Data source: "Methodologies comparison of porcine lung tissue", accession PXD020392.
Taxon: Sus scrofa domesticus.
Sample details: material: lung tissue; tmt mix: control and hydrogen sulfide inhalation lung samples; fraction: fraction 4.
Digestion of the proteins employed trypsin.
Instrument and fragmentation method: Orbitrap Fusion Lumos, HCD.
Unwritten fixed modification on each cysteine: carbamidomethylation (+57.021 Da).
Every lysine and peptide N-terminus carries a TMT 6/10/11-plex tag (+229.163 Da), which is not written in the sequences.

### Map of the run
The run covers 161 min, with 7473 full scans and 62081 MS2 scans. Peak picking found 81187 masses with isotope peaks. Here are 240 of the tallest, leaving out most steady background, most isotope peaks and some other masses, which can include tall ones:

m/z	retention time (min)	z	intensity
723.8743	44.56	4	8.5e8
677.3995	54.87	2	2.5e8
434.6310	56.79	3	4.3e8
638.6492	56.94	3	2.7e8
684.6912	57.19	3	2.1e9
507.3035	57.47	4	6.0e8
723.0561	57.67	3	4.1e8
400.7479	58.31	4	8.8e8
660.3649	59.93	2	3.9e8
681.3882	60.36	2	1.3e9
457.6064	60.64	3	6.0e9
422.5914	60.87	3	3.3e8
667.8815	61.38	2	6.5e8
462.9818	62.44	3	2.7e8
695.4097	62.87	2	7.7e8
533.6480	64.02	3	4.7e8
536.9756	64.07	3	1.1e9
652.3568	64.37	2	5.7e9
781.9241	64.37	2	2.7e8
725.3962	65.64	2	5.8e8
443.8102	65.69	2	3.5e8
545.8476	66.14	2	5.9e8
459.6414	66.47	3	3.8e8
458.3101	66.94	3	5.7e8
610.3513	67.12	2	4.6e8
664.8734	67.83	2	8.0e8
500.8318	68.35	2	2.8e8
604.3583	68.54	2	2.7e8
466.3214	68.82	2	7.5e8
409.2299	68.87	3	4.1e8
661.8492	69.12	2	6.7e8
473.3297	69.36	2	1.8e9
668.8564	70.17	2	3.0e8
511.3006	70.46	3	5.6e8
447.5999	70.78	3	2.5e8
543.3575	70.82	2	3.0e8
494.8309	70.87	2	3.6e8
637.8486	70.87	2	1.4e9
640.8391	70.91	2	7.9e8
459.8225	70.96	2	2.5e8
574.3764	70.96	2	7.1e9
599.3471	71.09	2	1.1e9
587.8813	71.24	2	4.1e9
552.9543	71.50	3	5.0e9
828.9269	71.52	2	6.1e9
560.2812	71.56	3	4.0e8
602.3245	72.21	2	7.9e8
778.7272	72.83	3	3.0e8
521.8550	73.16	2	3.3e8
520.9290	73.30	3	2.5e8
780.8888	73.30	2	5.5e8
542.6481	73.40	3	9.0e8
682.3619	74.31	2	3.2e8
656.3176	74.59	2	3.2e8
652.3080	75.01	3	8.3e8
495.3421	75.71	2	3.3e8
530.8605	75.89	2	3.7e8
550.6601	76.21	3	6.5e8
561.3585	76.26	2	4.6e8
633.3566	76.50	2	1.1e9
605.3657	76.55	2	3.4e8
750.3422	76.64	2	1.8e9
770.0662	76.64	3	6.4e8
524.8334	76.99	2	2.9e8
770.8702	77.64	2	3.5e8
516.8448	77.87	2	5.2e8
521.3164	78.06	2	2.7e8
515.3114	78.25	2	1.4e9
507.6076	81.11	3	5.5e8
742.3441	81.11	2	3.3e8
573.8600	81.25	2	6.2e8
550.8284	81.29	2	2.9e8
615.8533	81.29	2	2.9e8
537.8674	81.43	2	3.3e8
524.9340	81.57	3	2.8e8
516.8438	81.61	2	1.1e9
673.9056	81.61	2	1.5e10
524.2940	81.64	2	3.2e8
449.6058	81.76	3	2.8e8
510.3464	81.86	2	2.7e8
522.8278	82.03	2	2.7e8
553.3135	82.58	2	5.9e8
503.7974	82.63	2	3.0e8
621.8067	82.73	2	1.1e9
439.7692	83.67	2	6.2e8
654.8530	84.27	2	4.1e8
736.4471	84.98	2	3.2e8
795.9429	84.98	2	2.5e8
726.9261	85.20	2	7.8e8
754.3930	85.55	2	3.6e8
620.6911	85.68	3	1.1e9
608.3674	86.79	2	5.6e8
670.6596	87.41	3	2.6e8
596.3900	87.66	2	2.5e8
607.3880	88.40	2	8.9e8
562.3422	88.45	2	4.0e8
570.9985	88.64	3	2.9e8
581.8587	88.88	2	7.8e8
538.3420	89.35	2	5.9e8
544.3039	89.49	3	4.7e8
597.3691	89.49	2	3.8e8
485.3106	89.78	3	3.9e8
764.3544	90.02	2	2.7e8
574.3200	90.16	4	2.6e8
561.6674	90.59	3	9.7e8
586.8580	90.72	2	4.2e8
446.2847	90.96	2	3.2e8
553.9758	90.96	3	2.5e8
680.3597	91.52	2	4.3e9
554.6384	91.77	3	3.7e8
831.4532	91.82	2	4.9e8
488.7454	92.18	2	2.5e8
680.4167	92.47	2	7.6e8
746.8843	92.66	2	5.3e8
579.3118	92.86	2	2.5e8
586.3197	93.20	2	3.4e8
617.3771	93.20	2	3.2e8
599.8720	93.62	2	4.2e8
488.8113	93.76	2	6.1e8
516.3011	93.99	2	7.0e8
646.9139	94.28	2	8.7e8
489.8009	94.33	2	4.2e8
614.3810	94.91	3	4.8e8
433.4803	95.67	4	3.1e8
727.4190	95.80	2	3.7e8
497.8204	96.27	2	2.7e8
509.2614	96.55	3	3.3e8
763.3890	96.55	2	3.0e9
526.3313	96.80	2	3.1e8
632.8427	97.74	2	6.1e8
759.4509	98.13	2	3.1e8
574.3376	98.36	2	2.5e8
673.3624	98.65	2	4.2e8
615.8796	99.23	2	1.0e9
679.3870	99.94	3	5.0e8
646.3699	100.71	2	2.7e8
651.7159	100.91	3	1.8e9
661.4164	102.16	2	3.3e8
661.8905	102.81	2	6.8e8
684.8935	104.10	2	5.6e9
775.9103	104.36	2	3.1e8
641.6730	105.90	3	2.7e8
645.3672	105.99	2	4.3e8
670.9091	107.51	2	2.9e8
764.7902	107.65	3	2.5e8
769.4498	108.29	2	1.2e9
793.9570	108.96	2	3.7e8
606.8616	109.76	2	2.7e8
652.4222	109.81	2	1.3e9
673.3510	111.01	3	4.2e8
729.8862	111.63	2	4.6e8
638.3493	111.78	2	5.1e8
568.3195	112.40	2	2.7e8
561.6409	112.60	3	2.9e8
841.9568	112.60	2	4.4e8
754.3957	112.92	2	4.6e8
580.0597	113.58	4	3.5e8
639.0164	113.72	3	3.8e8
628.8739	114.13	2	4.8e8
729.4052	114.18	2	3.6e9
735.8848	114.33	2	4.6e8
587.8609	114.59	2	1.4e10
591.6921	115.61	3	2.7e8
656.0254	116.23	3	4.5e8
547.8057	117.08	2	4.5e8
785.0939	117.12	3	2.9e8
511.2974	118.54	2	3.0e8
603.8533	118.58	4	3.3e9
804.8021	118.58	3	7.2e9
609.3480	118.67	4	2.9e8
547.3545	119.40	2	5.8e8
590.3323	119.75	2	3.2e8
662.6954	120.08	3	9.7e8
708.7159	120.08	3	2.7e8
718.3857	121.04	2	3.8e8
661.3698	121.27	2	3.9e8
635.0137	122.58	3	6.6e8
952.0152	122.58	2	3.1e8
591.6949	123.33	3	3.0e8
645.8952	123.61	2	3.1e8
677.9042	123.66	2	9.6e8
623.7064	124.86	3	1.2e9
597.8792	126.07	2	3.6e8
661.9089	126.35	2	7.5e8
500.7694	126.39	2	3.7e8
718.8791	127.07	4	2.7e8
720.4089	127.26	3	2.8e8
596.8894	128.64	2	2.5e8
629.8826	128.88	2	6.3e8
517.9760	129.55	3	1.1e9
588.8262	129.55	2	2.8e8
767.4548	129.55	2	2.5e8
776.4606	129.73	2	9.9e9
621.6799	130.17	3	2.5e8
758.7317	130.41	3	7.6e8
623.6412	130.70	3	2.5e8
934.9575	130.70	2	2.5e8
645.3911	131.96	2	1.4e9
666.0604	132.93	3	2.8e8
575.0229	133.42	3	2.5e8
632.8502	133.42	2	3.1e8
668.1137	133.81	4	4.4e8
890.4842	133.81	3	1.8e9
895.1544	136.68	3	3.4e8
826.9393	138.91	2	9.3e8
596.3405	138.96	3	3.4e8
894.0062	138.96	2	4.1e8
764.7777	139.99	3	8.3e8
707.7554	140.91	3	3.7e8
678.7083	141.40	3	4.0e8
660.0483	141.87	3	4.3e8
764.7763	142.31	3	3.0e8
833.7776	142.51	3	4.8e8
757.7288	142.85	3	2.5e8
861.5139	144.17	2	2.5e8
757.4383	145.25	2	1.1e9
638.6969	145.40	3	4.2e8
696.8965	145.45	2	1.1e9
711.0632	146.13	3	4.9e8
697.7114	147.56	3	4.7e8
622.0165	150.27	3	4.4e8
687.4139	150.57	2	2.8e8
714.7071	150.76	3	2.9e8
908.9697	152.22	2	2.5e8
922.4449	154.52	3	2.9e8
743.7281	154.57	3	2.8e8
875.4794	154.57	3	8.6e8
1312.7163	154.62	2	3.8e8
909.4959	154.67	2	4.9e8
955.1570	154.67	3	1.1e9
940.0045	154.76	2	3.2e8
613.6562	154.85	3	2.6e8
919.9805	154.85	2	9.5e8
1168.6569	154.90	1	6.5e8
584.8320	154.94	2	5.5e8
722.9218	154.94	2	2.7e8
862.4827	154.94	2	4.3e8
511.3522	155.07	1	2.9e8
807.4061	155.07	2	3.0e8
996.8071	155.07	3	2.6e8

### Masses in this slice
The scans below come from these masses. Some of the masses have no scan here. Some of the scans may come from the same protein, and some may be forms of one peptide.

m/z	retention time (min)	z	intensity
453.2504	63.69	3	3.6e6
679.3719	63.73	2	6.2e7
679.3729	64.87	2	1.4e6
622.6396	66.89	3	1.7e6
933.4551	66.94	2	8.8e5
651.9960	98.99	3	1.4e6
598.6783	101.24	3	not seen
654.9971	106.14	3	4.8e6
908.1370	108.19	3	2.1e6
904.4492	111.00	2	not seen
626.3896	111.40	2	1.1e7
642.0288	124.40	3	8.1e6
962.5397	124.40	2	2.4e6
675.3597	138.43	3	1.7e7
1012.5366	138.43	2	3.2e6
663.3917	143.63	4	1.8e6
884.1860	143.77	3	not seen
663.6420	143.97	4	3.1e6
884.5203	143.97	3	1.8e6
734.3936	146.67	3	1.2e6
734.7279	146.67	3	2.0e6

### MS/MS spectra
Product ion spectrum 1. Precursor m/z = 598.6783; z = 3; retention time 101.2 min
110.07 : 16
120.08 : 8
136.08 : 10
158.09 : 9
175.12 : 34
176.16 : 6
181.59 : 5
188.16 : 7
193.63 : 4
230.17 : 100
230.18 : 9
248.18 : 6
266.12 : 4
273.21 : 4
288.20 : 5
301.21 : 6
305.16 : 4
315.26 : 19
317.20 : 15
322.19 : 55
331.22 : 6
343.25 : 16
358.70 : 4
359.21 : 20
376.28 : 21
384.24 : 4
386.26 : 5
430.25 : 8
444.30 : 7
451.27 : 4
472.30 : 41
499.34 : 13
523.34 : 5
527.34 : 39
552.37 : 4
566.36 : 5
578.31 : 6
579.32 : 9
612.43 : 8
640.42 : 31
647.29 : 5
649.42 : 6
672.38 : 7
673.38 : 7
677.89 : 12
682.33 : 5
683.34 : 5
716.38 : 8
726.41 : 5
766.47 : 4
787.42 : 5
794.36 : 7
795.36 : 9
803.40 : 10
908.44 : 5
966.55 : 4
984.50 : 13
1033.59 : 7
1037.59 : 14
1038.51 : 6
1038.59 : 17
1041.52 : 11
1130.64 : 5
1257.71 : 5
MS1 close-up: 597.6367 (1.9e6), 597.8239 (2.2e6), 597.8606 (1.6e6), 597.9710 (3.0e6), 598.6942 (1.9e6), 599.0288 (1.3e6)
Labelled peaks: y1 at 175.12, y3 at 451.27, y4 at 579.32, y5 at 716.38, y5^2+ at 358.70, y6 at 787.42, y8 at 984.50, y9 at 1041.52, b1 at 317.20, b3 at 527.34, b4 at 640.42, y1-17 at 158.09, a2 at 386.26, a3 at 499.34, a4 at 612.43, Imm-H at 110.07, Imm-Y at 136.08, whole tag at 230.17
Best candidate: SPILLGS[Dehydrated]QAHQIYR
Match probability: 85%
Alternative assignments: something else (confidence 15%)

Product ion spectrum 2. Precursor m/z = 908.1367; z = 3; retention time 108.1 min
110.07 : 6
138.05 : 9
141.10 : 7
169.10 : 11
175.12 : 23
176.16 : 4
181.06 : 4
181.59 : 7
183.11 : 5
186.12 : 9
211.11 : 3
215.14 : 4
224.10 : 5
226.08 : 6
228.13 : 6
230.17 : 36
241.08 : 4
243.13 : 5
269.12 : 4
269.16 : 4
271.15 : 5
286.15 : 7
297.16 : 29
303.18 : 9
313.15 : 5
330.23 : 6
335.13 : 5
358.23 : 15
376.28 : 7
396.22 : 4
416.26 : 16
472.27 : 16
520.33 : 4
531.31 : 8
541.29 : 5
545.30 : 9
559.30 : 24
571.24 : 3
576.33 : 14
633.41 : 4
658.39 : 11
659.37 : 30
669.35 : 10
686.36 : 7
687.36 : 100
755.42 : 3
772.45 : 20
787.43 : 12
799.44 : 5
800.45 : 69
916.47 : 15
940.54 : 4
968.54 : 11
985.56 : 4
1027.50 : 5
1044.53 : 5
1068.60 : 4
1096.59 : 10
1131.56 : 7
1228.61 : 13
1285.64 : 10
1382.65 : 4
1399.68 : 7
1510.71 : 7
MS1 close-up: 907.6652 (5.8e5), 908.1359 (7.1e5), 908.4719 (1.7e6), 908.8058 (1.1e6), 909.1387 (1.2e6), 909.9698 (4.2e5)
Labelled peaks: y1 at 175.12, y2 at 303.18, y3 at 416.26, y4 at 545.30, y5 at 658.39, y6 at 787.43, y7 at 916.47, y8 at 1044.53, y9 at 1131.56, y10 at 1228.61, y11 at 1285.64, y12 at 1399.68, b1 at 358.23, b2 at 472.27, b3 at 559.30, b4 at 687.36, b5 at 800.45, b7 at 968.54, b8 at 1096.59, y2-17 at 286.15, y8-17 at 1027.50, y12-17 at 1382.65, y13-17 at 1510.71, b3-18 at 541.29, b4-18 at 669.35, a1 at 330.23, a3 at 531.31, a4 at 659.37, a5 at 772.45, a7 at 940.54, a8 at 1068.60, int(PA-28) at 141.10, int(PA) at 169.10, int(EL-28) at 215.14, int(QV) at 228.13, int(EL) at 243.13, int(NGP) at 269.12, int(PAQ) at 297.16, int(PSQ) at 313.15, int(PAQV) at 396.22, int(PSQEE) at 571.24, whole tag at 230.17
Best candidate: QNSQLPAQVQNGPSQEELEIQR
Match probability: 99%
Alternative assignments: none

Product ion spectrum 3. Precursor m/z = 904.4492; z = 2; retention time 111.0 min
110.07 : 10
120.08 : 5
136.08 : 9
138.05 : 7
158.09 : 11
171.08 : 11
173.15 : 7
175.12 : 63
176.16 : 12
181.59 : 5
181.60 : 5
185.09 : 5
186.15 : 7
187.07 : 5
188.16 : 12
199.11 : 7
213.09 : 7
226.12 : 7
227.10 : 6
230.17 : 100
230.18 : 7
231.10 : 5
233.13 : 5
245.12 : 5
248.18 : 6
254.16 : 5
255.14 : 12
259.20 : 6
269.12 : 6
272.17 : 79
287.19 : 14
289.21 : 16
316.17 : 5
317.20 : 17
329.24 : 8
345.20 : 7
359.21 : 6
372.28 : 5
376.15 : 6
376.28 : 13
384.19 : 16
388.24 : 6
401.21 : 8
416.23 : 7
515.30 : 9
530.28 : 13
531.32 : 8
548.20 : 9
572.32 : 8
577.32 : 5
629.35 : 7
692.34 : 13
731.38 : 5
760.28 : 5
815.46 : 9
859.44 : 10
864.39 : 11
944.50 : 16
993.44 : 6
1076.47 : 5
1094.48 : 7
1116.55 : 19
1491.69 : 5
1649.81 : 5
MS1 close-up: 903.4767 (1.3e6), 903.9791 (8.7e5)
Labelled peaks: y1 at 175.12, y3 at 401.21, y7 at 815.46, y8 at 944.50, y10 at 1116.55, y13 at 1491.69, b1 at 317.20, b3 at 577.32, b4 at 692.34, b6 at 864.39, b7 at 993.44, b8 at 1094.48, y1-17 at 158.09, y3-17 at 384.19, b8-18 at 1076.47, a1 at 289.21, int(PYD) at 376.15, int(PYDGD) at 548.20, Imm-Y at 136.08, whole tag at 230.17
Best candidate: SPYDGDETLLSPER
Match probability: 95%
Alternative assignments: none

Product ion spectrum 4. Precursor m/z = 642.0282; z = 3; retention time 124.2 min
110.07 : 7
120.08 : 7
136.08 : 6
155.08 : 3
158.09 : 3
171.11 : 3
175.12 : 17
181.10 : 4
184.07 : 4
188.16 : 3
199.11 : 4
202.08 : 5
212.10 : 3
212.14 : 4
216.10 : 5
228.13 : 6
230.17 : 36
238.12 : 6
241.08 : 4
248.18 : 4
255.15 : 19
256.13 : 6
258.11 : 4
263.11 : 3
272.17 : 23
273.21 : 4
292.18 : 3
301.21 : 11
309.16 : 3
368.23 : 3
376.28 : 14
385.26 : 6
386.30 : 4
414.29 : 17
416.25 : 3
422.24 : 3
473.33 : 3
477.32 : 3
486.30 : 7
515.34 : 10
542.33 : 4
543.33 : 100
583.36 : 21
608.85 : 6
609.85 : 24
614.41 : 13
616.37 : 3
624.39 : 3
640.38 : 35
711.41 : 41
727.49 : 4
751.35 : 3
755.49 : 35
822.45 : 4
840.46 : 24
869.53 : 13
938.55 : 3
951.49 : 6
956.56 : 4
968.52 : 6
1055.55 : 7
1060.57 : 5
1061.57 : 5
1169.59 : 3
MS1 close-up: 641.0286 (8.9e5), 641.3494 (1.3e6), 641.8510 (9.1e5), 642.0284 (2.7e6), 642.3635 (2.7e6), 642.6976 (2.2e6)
Labelled peaks: y1 at 175.12, y2 at 272.17, y3 at 385.26, y4 at 486.30, y5 at 583.36, y5^2+ at 292.18, y6 at 640.38, y7 at 711.41, y8 at 840.46, y9 at 968.52, y10 at 1055.55, y11 at 1169.59, b1 at 301.21, b2 at 414.29, b3 at 543.33, b5 at 755.49, b6 at 869.53, b7 at 956.56, y1-17 at 158.09, y2-17 at 255.15, y3-17 at 368.23, y8-18 at 822.45, y9-17 at 951.49, b4-18 at 624.39, b7-18 at 938.55, a1 at 273.21, a2 at 386.30, a3 at 515.34, a5 at 727.49, int(GP) at 155.08, int(PT-28) at 171.11, int(PT-18) at 181.10, int(NS-18) at 184.07, int(PT) at 199.11, int(NS) at 202.08, int(SQ) at 216.10, int(LN) at 228.13, int(GPT-18) at 238.12, int(GPT) at 256.13, int(QE) at 258.11, whole tag at 230.17
Best candidate: ALEVLNSQEAGPTLPR
Match probability: 99%
Alternative assignments: none

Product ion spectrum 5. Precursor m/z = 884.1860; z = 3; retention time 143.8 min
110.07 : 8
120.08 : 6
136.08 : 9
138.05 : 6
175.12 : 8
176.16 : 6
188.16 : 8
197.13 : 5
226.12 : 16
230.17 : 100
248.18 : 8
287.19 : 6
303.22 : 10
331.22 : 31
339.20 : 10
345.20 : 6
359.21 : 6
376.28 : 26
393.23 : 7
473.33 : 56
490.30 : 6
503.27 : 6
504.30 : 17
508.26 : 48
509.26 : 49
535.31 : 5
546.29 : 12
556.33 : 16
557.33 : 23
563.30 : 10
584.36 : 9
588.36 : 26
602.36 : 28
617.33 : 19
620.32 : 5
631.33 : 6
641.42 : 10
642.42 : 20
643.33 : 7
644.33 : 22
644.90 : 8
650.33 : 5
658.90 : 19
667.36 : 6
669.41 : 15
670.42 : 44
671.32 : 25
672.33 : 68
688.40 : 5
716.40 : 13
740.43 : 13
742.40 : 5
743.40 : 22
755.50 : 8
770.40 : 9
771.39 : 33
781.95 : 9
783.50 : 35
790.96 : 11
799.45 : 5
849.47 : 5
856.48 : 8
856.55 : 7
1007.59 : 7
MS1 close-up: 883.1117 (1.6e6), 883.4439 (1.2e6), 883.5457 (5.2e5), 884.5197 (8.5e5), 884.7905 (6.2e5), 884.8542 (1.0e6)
Labelled peaks: y1 at 376.28, y2 at 473.33, b1 at 359.21, b3 at 563.30, b4 at 650.33, b5 at 1007.59, b5^2+ at 504.30, b7^2+ at 602.36, b8^2+ at 658.90, b9^2+ at 740.43, b10^2+ at 790.96, y3-17 at 584.36, b10-18^2+ at 781.95, a1 at 331.22, a3 at 535.31, int(IQP) at 339.20, int(SKPV) at 641.42, Imm-F at 120.08, Imm-Y at 136.08, whole tag at 230.17
Best candidate: EGFSKPVIYTLENIQPK
Match probability: 99%
Alternative assignments: none

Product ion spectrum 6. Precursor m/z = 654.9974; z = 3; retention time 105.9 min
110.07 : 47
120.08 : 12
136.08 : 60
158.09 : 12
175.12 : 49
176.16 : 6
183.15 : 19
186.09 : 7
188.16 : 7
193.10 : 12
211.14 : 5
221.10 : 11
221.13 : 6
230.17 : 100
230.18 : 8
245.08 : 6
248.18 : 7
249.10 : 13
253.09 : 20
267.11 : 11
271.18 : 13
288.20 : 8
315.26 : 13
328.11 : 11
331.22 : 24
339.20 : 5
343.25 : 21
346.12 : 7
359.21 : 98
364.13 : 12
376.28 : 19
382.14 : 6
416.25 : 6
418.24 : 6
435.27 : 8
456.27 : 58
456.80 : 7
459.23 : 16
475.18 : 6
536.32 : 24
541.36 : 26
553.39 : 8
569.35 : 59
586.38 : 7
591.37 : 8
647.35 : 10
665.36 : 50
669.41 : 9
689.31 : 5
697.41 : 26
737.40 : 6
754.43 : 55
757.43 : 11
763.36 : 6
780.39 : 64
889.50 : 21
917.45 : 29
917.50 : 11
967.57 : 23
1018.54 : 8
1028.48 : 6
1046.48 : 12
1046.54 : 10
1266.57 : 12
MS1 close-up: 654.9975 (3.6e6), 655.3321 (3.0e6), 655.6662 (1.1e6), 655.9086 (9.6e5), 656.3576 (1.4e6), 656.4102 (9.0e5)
Labelled peaks: y1 at 175.12, y2 at 288.20, y3 at 435.27, y4 at 536.32, y5 at 665.36, y6 at 780.39, y7 at 917.45, y7^2+ at 459.23, y8 at 1046.48, y10 at 1266.57, b1 at 359.21, b2 at 456.27, b3 at 569.35, b4 at 697.41, b5 at 754.43, b6 at 917.50, b7 at 1046.54, y1-17 at 158.09, y2-17 at 271.18, y3-17 at 418.24, y5-18 at 647.35, y6-17 at 763.36, y8-18 at 1028.48, y11-17^2+ at 689.31, b5-17 at 737.40, a1 at 331.22, a3 at 541.36, a4 at 669.41, a6 at 889.50, a7 at 1018.54, int(PI-28) at 183.15, int(QG) at 186.09, int(PI) at 211.14, int(DE) at 245.08, int(EH-18) at 249.10, int(HD) at 253.09, int(EH) at 267.11, int(DET-18) at 328.11, int(PIQ) at 339.20, int(DET) at 346.12, int(EHD-18) at 364.13, int(EHD) at 382.14, Imm-H at 110.07, Imm-F at 120.08, Imm-Y at 136.08, whole tag at 230.17
Best candidate: EPIQGYEHDETFLR
Match probability: 99%
Alternative assignments: none

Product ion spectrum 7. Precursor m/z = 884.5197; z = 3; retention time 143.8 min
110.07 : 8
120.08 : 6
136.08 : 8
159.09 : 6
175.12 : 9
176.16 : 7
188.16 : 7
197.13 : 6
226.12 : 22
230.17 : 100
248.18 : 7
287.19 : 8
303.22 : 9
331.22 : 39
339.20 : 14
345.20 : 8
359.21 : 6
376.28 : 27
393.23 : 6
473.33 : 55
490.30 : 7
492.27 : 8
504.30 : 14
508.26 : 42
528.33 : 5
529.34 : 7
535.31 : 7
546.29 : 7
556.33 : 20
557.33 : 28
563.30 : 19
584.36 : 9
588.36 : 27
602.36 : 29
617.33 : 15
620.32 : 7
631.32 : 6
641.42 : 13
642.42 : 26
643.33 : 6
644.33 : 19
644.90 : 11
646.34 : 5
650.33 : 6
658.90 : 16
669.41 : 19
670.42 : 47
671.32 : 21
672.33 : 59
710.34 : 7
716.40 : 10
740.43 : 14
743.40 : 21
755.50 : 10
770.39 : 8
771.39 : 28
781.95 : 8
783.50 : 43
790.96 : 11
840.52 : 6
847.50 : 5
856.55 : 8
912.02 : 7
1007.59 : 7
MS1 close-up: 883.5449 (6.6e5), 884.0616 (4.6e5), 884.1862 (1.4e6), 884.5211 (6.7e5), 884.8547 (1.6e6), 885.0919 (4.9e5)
Labelled peaks: y1 at 376.28, y2 at 473.33, b1 at 359.21, b3 at 563.30, b4 at 650.33, b5 at 1007.59, b5^2+ at 504.30, b7^2+ at 602.36, b8^2+ at 658.90, b9^2+ at 740.43, b10^2+ at 790.96, b11^2+ at 847.50, b12^2+ at 912.02, y3-17 at 584.36, b10-18^2+ at 781.95, a1 at 331.22, a3 at 535.31, int(IQP) at 339.20, int(SKPV) at 641.42, Imm-F at 120.08, Imm-Y at 136.08, whole tag at 230.17, int(SKPV) iso1 at 642.42
Best candidate: EGFSKPVIYTLENIQPK isolated at M+1
Match probability: 99%
Alternative assignments: none

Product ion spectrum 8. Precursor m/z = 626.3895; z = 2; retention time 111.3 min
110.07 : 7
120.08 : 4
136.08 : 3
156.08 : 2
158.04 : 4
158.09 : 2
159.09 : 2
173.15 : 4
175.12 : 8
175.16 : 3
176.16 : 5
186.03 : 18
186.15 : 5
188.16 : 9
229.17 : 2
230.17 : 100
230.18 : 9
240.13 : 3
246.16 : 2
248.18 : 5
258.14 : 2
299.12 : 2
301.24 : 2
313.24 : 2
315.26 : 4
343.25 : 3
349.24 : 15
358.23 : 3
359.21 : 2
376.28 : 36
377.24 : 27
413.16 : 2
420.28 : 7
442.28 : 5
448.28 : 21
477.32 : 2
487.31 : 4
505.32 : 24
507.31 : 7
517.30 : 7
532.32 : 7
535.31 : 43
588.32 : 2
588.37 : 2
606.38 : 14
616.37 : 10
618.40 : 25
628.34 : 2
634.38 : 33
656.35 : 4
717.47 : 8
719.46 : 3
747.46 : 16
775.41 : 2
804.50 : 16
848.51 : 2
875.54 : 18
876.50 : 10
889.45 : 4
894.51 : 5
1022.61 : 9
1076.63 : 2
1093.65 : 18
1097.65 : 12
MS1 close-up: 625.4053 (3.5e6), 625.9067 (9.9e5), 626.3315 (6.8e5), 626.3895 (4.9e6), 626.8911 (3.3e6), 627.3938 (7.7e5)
Labelled peaks: y1 at 376.28, y2 at 505.32, y3 at 618.40, y4 at 717.47, y5 at 804.50, y6 at 875.54, b1 at 377.24, b2 at 448.28, b3 at 535.31, b4 at 634.38, b5 at 747.46, b6 at 876.50, y2-18 at 487.31, b3-18 at 517.30, b4-18 at 616.37, a1 at 349.24, a2 at 420.28, a3 at 507.31, a4 at 606.38, a5 at 719.46, a6 at 848.51, int(ASV-18) at 240.13, int(ASV) at 258.14, Imm-F at 120.08, whole tag at 230.17
Best candidate: FASVIEK
Match probability: 99%
Alternative assignments: none

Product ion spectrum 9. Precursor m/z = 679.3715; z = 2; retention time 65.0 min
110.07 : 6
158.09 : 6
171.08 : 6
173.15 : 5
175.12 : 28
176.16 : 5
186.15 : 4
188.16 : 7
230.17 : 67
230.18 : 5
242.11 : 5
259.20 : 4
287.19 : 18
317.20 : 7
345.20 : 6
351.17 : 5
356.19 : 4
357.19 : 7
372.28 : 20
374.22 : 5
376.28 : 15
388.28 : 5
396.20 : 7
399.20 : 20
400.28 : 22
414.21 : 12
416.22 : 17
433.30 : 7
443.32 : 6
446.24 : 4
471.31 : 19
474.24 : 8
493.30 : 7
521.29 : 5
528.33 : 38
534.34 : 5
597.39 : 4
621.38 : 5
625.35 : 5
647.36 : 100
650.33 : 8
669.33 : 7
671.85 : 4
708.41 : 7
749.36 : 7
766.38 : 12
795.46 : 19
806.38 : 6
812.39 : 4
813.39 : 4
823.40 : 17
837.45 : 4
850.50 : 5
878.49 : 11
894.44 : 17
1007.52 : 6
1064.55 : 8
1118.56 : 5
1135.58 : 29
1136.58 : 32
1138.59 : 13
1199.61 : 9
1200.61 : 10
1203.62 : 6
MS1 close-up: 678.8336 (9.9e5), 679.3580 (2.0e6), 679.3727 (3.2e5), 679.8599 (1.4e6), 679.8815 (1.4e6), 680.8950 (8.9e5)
Labelled peaks: y1 at 376.28, y2 at 433.30, y3 at 534.34, y4 at 621.38, y5 at 708.41, y6 at 837.45, b1 at 317.20, b2 at 374.22, b3 at 521.29, b4 at 650.33, b6-18 at 806.38, a3 at 493.30, whole tag at 230.17
Best candidate: SGFESSTGK
Match probability: 90%
Alternative assignments: none

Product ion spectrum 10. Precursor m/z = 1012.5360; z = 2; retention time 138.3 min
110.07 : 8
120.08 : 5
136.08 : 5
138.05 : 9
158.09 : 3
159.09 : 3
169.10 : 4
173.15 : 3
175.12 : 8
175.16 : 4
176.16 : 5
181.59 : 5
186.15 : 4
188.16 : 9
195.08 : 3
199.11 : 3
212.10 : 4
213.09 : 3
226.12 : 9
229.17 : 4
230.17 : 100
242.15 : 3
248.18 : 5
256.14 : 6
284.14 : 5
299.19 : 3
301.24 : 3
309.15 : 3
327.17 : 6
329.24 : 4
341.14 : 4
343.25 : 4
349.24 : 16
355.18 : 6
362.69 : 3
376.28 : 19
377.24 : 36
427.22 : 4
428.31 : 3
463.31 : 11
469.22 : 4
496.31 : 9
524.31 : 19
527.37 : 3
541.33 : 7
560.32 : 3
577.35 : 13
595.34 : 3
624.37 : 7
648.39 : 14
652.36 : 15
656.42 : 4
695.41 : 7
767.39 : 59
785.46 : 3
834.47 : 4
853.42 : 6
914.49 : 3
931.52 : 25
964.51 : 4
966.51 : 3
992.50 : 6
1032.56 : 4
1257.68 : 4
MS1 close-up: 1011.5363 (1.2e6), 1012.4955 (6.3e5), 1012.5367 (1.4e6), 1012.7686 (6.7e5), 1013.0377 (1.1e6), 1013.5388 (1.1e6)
Labelled peaks: y1 at 376.28, y2 at 463.31, y3 at 577.35, y4 at 648.39, y5 at 834.47, y6 at 931.52, y7 at 1032.56, y9 at 1257.68, b1 at 377.24, b2 at 524.31, b3 at 652.36, b4 at 767.39, b6 at 992.50, y3-17 at 560.32, y6-17 at 914.49, a1 at 349.24, a2 at 496.31, a3 at 624.37, a6 at 964.51, int(TP) at 199.11, int(DP) at 213.09, int(PQ) at 226.12, int(PW-28) at 256.14, int(PW) at 284.14, int(PQT-18) at 309.15, int(PQT) at 327.17, int(QDP) at 341.14, int(PWA) at 355.18, int(PWAN) at 469.22, Imm-F at 120.08, Imm-W at 159.09, whole tag at 230.17
Best candidate: FFQDPQTPWANSK
Match probability: 99%
Alternative assignments: none

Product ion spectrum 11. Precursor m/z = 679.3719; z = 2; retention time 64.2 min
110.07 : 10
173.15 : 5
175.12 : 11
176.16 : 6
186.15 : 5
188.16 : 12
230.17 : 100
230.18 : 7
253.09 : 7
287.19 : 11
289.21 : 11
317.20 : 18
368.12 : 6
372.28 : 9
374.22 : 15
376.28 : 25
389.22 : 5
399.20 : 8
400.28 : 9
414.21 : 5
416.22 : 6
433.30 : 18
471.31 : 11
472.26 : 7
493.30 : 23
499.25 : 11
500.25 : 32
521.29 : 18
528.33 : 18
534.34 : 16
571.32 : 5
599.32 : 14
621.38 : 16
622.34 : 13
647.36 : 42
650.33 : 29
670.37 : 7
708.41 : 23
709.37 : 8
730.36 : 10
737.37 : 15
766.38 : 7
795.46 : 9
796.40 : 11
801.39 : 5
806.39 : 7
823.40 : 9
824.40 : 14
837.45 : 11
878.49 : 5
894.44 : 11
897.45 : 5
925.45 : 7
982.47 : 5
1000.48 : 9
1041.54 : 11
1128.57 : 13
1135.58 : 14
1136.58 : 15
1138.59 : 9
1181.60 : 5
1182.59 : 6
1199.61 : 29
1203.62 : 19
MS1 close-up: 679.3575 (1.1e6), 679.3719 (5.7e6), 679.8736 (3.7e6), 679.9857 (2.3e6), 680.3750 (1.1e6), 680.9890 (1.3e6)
The same precursor as scan 9. Shared peaks include that scan's b3, b4, y1, y2, y3, y4, y5 and y6.
Labelled peaks: y1 at 376.28, y2 at 433.30, y3 at 534.34, y4 at 621.38, y5 at 708.41, y6 at 837.45, y8 at 1041.54, b1 at 317.20, b2 at 374.22, b3 at 521.29, b4 at 650.33, b5 at 737.37, b6 at 824.40, b7 at 925.45, b8 at 982.47, b6-18 at 806.39, a1 at 289.21, a3 at 493.30, a4 at 622.34, a5 at 709.37, a6 at 796.40, a7 at 897.45, prec-18^2+ at 670.37, whole tag at 230.17
Best candidate: SGFESSTGK
Match probability: 99%
Alternative assignments: none

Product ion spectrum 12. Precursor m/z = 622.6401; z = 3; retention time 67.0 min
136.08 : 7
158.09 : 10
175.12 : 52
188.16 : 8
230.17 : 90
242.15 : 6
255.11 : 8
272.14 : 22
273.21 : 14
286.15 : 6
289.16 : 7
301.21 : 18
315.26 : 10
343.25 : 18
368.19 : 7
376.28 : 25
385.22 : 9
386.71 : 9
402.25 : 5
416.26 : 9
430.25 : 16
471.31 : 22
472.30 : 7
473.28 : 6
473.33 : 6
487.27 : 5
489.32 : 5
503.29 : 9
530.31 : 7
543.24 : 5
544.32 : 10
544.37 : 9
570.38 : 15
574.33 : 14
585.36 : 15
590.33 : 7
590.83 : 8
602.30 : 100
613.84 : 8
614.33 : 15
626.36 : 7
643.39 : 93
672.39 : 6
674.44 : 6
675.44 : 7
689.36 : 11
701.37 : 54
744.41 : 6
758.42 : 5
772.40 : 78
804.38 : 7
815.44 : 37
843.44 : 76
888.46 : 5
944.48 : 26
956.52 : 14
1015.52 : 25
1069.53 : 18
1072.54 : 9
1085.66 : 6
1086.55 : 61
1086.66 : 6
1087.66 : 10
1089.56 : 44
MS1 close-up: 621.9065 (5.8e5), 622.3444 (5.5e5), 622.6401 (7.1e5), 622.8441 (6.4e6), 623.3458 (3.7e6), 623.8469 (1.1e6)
Labelled peaks: y1 at 175.12, y3 at 416.26, y4 at 503.29, y5 at 574.33, y6 at 689.36, y7 at 804.38, b1 at 343.25, b2 at 471.31, b3 at 585.36, b4 at 672.39, b6 at 888.46, y1-17 at 158.09, y2-17 at 286.15, a1 at 315.26, whole tag at 230.17
Best candidate: IQNSTDSSDDASLQR
Match probability: 99%
Alternative assignments: none
Probably mixed in: AEGDVAALNR (2+), giving y2 at 289.16, y3 at 402.25, b2 at 430.25, y4 at 473.28, b3 at 487.27, y5 at 544.32, b4 at 602.30, y6 at 643.39, b5 at 701.37, y7 at 758.42, b6 at 772.40, y8 at 815.44, b7 at 843.44, y9 at 944.48, b8 at 956.52

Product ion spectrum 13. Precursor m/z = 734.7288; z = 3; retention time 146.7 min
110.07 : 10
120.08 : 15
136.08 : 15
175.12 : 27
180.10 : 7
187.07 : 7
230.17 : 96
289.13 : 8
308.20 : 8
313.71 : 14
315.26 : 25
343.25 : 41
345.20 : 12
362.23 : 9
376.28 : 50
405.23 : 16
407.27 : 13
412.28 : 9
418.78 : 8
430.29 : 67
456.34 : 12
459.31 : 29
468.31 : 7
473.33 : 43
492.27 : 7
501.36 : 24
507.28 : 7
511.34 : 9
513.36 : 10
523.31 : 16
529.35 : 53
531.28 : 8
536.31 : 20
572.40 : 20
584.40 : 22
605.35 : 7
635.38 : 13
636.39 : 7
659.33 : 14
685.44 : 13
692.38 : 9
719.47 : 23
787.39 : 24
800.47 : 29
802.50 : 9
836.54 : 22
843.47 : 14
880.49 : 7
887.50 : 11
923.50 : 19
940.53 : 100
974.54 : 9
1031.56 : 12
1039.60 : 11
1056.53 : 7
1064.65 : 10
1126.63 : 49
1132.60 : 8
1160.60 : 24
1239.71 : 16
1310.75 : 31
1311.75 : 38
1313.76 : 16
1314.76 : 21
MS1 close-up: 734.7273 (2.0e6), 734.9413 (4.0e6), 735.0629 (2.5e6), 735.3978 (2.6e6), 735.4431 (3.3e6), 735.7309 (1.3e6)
Labelled peaks: y1 at 376.28, y2 at 473.33, b1 at 345.20, b2 at 531.28, b3 at 659.33, b4 at 787.39, b7-18 at 1056.53, Imm-Y at 136.08, whole tag at 230.17
Best candidate: DWQQISSLYTYNPK isolated at M+1
Match probability: 65%
Alternative assignments: something else (confidence 35%)

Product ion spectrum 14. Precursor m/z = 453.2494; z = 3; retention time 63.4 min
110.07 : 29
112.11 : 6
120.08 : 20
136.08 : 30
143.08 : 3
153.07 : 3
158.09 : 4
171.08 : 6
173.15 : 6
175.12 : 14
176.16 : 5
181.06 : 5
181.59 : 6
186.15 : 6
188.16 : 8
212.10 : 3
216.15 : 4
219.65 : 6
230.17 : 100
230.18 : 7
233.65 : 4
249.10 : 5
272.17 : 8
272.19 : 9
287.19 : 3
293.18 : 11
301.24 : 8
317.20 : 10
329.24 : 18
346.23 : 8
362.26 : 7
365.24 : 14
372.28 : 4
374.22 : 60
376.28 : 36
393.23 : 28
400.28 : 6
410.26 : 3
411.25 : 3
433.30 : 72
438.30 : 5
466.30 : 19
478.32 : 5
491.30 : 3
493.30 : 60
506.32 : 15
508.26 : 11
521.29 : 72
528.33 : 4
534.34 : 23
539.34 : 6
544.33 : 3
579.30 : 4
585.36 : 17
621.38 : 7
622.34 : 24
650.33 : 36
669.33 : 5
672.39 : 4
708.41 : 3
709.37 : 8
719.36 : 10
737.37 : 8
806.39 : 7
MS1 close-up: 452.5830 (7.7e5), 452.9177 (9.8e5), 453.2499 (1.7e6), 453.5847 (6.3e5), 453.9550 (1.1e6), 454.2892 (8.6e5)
Same neutral mass as scan 9, in a different charge state, but 2 min earlier. The peaks in common include that scan's b2, b3, b4, y1, y2, y3, y4 and y5.
Labelled peaks: y1 at 376.28, y2 at 433.30, y3 at 534.34, y4 at 621.38, y5 at 708.41, b1 at 317.20, b2 at 374.22, b3 at 521.29, b4 at 650.33, b5 at 737.37, b5-18 at 719.36, b6-18 at 806.39, a2 at 346.23, a3 at 493.30, a4 at 622.34, a5 at 709.37, Imm-F at 120.08, whole tag at 230.17
Best candidate: SGFESSTGK
Match probability: 99%
Alternative assignments: none

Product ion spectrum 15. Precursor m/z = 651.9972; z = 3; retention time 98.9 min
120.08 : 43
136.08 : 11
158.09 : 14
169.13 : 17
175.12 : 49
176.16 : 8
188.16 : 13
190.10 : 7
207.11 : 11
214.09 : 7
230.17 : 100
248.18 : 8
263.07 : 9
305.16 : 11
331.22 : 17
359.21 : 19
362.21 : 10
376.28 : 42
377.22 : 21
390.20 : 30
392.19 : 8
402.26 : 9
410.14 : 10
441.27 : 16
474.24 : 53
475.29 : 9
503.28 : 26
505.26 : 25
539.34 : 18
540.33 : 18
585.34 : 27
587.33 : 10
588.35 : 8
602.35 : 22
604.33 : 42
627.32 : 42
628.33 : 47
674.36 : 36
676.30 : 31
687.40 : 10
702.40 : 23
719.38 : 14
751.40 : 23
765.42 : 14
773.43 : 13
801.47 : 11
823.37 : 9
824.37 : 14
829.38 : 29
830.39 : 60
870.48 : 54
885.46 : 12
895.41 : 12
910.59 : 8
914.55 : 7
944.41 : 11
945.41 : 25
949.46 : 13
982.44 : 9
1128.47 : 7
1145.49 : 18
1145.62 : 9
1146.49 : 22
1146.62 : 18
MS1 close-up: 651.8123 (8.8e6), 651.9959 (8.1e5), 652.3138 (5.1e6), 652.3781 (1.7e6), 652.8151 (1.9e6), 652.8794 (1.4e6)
Labelled peaks: y1 at 175.12, y7 at 587.33, y8 at 674.36, y9 at 773.43, y10 at 870.48, b3 at 505.26, b4 at 604.33, b5 at 751.40, y1-17 at 158.09, b3-64 at 441.27, b4-64 at 540.33, b5-64 at 687.40, b7-64 at 949.46, int(FM[Oxidation]D) at 410.14, Imm-F at 120.08, whole tag at 230.17
Best candidate: M[Oxidation]GAVFM[Oxidation]DAPVSGGVGAAR
Match probability: 90%
Alternative assignments: none

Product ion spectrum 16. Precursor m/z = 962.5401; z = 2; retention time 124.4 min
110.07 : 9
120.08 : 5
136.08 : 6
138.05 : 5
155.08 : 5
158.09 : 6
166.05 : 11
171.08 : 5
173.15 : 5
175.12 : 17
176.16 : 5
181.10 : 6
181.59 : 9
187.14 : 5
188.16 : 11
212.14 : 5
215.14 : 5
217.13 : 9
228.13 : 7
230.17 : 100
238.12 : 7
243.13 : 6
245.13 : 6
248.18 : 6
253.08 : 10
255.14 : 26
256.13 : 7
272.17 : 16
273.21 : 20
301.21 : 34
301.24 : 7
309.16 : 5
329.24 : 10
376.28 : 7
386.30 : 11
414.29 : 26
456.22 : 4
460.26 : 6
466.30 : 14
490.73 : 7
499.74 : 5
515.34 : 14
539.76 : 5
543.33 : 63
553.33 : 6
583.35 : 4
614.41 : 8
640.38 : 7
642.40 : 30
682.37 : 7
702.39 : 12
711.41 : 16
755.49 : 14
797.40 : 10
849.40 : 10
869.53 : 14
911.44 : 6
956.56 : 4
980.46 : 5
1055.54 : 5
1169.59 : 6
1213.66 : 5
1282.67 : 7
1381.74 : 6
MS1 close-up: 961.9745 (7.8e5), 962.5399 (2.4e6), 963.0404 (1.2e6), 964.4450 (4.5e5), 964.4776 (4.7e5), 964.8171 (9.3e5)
The same neutral mass as scan 4, at another charge and at about the same time. Shared peaks include scan 4's b7, y1, y2, y5, y6, y7, y10 and y11.
Labelled peaks: y1 at 175.12, y2 at 272.17, y5 at 583.35, y6 at 640.38, y7 at 711.41, y10 at 1055.54, y11 at 1169.59, y12 at 1282.67, y13 at 1381.74, b1 at 301.21, b2 at 414.29, b3 at 543.33, b4 at 642.40, b5 at 755.49, b6 at 869.53, b7 at 956.56, b9 at 1213.66, y1-17 at 158.09, y2-17 at 255.14, y13-18^2+ at 682.37, a1 at 273.21, a2 at 386.30, a3 at 515.34, a4 at 614.41, int(GP) at 155.08, int(TL-28) at 187.14, int(TL) at 215.14, int(LN) at 228.13, int(GPT-18) at 238.12, int(LE) at 243.13, int(GPT) at 256.13, whole tag at 230.17
Best candidate: ALEVLNSQEAGPTLPR
Match probability: 99%
Alternative assignments: none

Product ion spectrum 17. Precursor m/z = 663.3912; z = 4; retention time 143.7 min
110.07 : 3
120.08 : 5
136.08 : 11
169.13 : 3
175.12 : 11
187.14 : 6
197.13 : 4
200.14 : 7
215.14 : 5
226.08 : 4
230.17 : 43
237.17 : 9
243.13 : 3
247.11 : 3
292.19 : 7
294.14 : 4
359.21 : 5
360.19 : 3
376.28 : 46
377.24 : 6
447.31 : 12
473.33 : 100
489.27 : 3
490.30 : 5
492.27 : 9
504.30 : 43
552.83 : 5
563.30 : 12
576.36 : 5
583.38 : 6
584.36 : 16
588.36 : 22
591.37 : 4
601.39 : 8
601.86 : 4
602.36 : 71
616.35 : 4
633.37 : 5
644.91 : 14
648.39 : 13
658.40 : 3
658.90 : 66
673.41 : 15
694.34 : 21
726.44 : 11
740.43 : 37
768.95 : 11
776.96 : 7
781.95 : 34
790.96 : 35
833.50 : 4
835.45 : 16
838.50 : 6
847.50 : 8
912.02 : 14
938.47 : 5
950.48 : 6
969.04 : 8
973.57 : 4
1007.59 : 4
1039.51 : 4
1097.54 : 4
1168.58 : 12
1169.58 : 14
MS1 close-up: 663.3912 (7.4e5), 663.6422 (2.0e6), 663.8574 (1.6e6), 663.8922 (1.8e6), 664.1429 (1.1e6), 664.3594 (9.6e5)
Same neutral mass as scan 5, in a different charge state and at about the same time. The peaks in common include that scan's b5, b5^2+, b7^2+, b8^2+, b9^2+, b10^2+, y1 and y2.
Labelled peaks: y1 at 376.28, y2 at 473.33, y2^2+ at 237.17, y3 at 601.39, b1 at 359.21, b3 at 563.30, b5 at 1007.59, b5^2+ at 504.30, b6^2+ at 552.83, b7^2+ at 602.36, b8^2+ at 658.90, b9^2+ at 740.43, b10^2+ at 790.96, b11^2+ at 847.50, b12^2+ at 912.02, b13^2+ at 969.04, y3-18 at 583.38, y3-17 at 584.36, b10-18^2+ at 781.95, b11-18^2+ at 838.50, int(PV-28) at 169.13, int(TL-28) at 187.14, int(PV) at 197.13, int(TL) at 215.14, int(LE) at 243.13, Imm-F at 120.08, Imm-Y at 136.08, whole tag at 230.17
Best candidate: EGFSKPVIYTLENIQPK
Match probability: 99%
Alternative assignments: none
Probably mixed in: FDAMPFTLR (2+), giving y1 at 175.12, b2 at 492.27, y5 at 633.37, b4 at 694.34, y7 at 835.45, b6 at 938.47, y8 at 950.48, b7 at 1039.51

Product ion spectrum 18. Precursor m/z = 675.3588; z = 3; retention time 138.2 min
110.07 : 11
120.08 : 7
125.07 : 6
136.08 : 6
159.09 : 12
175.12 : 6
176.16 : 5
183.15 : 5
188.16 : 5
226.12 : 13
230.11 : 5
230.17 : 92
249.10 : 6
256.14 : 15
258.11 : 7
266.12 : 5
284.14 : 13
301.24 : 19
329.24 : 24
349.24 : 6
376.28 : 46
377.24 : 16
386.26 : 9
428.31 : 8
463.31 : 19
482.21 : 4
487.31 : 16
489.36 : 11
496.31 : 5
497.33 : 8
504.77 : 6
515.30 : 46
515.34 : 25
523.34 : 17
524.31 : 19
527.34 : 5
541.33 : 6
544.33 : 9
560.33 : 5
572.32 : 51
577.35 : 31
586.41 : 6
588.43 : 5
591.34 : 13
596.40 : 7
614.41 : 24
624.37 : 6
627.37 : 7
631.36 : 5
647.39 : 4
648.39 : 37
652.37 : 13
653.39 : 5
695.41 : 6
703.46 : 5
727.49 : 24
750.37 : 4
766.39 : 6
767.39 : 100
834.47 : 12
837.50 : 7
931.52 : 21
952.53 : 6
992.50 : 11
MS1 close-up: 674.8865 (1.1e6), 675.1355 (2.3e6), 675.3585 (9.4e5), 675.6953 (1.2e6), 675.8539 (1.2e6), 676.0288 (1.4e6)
Same neutral mass as scan 10, in a different charge state and at about the same time. Shared peaks include that scan's b4, b6, y1, y2, y3, y4, y5 and y6.
Labelled peaks: y1 at 376.28, y2 at 463.31, y3 at 577.35, y4 at 648.39, y5 at 834.47, y6 at 931.52, b1 at 377.24, b2 at 524.31, b3 at 652.37, b4 at 767.39, b6 at 992.50, y3-17 at 560.33, y4-17 at 631.36, b4-17 at 750.37, a1 at 349.24, a2 at 496.31, a3 at 624.37, Imm-F at 120.08, Imm-W at 159.09, whole tag at 230.17
Best candidate: FFQDPQTPWANSK
Match probability: 99%
Alternative assignments: none

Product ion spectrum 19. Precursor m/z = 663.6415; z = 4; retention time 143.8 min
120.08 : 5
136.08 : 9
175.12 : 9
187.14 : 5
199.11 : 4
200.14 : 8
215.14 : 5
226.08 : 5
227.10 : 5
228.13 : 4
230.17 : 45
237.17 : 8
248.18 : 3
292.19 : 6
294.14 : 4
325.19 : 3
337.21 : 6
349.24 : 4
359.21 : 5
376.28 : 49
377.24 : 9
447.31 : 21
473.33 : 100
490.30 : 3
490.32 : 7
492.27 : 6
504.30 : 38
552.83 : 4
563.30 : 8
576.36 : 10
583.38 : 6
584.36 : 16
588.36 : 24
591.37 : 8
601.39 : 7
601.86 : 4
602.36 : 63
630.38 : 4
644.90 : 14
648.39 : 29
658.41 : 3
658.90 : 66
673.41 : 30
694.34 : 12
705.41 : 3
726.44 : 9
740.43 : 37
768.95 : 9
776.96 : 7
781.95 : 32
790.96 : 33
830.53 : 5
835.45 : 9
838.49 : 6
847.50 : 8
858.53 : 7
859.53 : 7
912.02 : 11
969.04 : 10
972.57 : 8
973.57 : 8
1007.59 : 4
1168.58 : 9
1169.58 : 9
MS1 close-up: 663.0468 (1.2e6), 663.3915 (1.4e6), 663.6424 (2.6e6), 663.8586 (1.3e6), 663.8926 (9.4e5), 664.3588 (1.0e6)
Labelled peaks: y1 at 376.28, y2 at 473.33, y2^2+ at 237.17, y3 at 601.39, b1 at 359.21, b3 at 563.30, b5 at 1007.59, b5^2+ at 504.30, b6^2+ at 552.83, b7^2+ at 602.36, b8^2+ at 658.90, b9^2+ at 740.43, b10^2+ at 790.96, b11^2+ at 847.50, b12^2+ at 912.02, b13^2+ at 969.04, y3-18 at 583.38, y3-17 at 584.36, b10-18^2+ at 781.95, b11-18^2+ at 838.49, int(TL-28) at 187.14, int(NI-28) at 200.14, int(TL) at 215.14, int(NI) at 228.13, Imm-F at 120.08, Imm-Y at 136.08, whole tag at 230.17
Best candidate: EGFSKPVIYTLENIQPK isolated at M+1
Match probability: 99%
Alternative assignments: none

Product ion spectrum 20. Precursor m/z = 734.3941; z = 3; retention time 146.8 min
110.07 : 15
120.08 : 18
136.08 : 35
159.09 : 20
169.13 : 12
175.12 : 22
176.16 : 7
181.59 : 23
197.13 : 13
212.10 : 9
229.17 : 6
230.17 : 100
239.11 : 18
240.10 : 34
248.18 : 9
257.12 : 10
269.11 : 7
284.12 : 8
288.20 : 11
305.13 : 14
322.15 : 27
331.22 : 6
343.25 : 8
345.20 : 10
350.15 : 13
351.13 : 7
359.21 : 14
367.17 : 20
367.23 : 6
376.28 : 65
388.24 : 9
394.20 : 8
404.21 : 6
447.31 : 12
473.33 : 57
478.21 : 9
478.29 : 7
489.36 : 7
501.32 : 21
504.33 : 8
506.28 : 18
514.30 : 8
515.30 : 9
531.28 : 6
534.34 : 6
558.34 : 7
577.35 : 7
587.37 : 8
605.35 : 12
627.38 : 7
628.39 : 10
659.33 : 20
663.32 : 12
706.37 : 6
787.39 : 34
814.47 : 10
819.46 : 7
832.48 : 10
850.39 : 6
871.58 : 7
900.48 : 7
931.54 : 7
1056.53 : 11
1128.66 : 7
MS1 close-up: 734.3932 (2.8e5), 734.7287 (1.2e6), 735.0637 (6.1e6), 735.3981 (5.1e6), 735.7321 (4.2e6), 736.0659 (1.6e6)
Labelled peaks: y1 at 376.28, y2 at 473.33, y3 at 587.37, b1 at 345.20, b2 at 531.28, b3 at 659.33, b4 at 787.39, b5 at 900.48, b7-18 at 1056.53, Imm-Y at 136.08, Imm-W at 159.09, whole tag at 230.17
Best candidate: DWQQISSLYTYNPK
Match probability: 99%
Alternative assignments: none

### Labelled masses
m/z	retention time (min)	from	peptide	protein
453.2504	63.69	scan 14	SGFESSTGK	ADGRE1
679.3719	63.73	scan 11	SGFESSTGK	ADGRE1
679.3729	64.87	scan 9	SGFESSTGK	ADGRE1
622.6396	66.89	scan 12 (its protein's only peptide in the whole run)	IQNSTDSSDDASLQR	BAIAP2L1 (rests on one peptide)
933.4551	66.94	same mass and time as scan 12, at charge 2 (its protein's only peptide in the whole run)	IQNSTDSSDDASLQR	BAIAP2L1 (rests on one peptide)
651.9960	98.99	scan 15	M[Oxidation]GAVFM[Oxidation]DAPVSGGVGAAR	HIBADH
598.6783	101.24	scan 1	SPILLGS[Dehydrated]QAHQIYR	HIBADH
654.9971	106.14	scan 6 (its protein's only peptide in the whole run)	EPIQGYEHDETFLR	TRMT112 (rests on one peptide)
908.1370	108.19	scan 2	QNSQLPAQVQNGPSQEELEIQR	Protein enabled homolog (A0A481BSH3)
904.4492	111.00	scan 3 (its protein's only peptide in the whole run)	SPYDGDETLLSPER	QTRT1 (rests on one peptide)
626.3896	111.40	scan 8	FASVIEK	ADGRE1
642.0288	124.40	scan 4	ALEVLNSQEAGPTLPR	Protein enabled homolog (A0A481BSH3)
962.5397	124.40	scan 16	ALEVLNSQEAGPTLPR	Protein enabled homolog (A0A481BSH3)
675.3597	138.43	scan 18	FFQDPQTPWANSK	ADGRE1
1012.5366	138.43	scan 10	FFQDPQTPWANSK	ADGRE1
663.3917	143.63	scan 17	EGFSKPVIYTLENIQPK	ADGRE1
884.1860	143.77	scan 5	EGFSKPVIYTLENIQPK	ADGRE1
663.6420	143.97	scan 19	EGFSKPVIYTLENIQPK isolated at M+1	ADGRE1
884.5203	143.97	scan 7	EGFSKPVIYTLENIQPK isolated at M+1	ADGRE1
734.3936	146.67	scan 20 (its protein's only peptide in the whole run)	DWQQISSLYTYNPK	CALHM6 (rests on one peptide)
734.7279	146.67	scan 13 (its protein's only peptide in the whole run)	DWQQISSLYTYNPK isolated at M+1 (uncertain)	CALHM6, if the peptide is right (rests on one peptide)

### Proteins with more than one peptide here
- Scans 1 and 15: 2 peptides of 3-hydroxyisobutyrate dehydrogenase, mitochondrial (HIBADH, A0A0B8S072). These scans cover residues 150-167 and 298-311 of its 336 residues.
- Scans 2, 4 and 16: 2 peptides of Protein enabled homolog (A0A481BSH3). These scans cover residues 107-144 of its 811 residues.
- Scans 5, 7, 8, 9, 10, 11, 14, 17, 18 and 19: 4 peptides of Adhesion G protein-coupled receptor E1 (ADGRE1, A0A287BBA6). These scans cover residues 303-311, 1140-1146, 1254-1266 and 1286-1302 of its 1644 residues.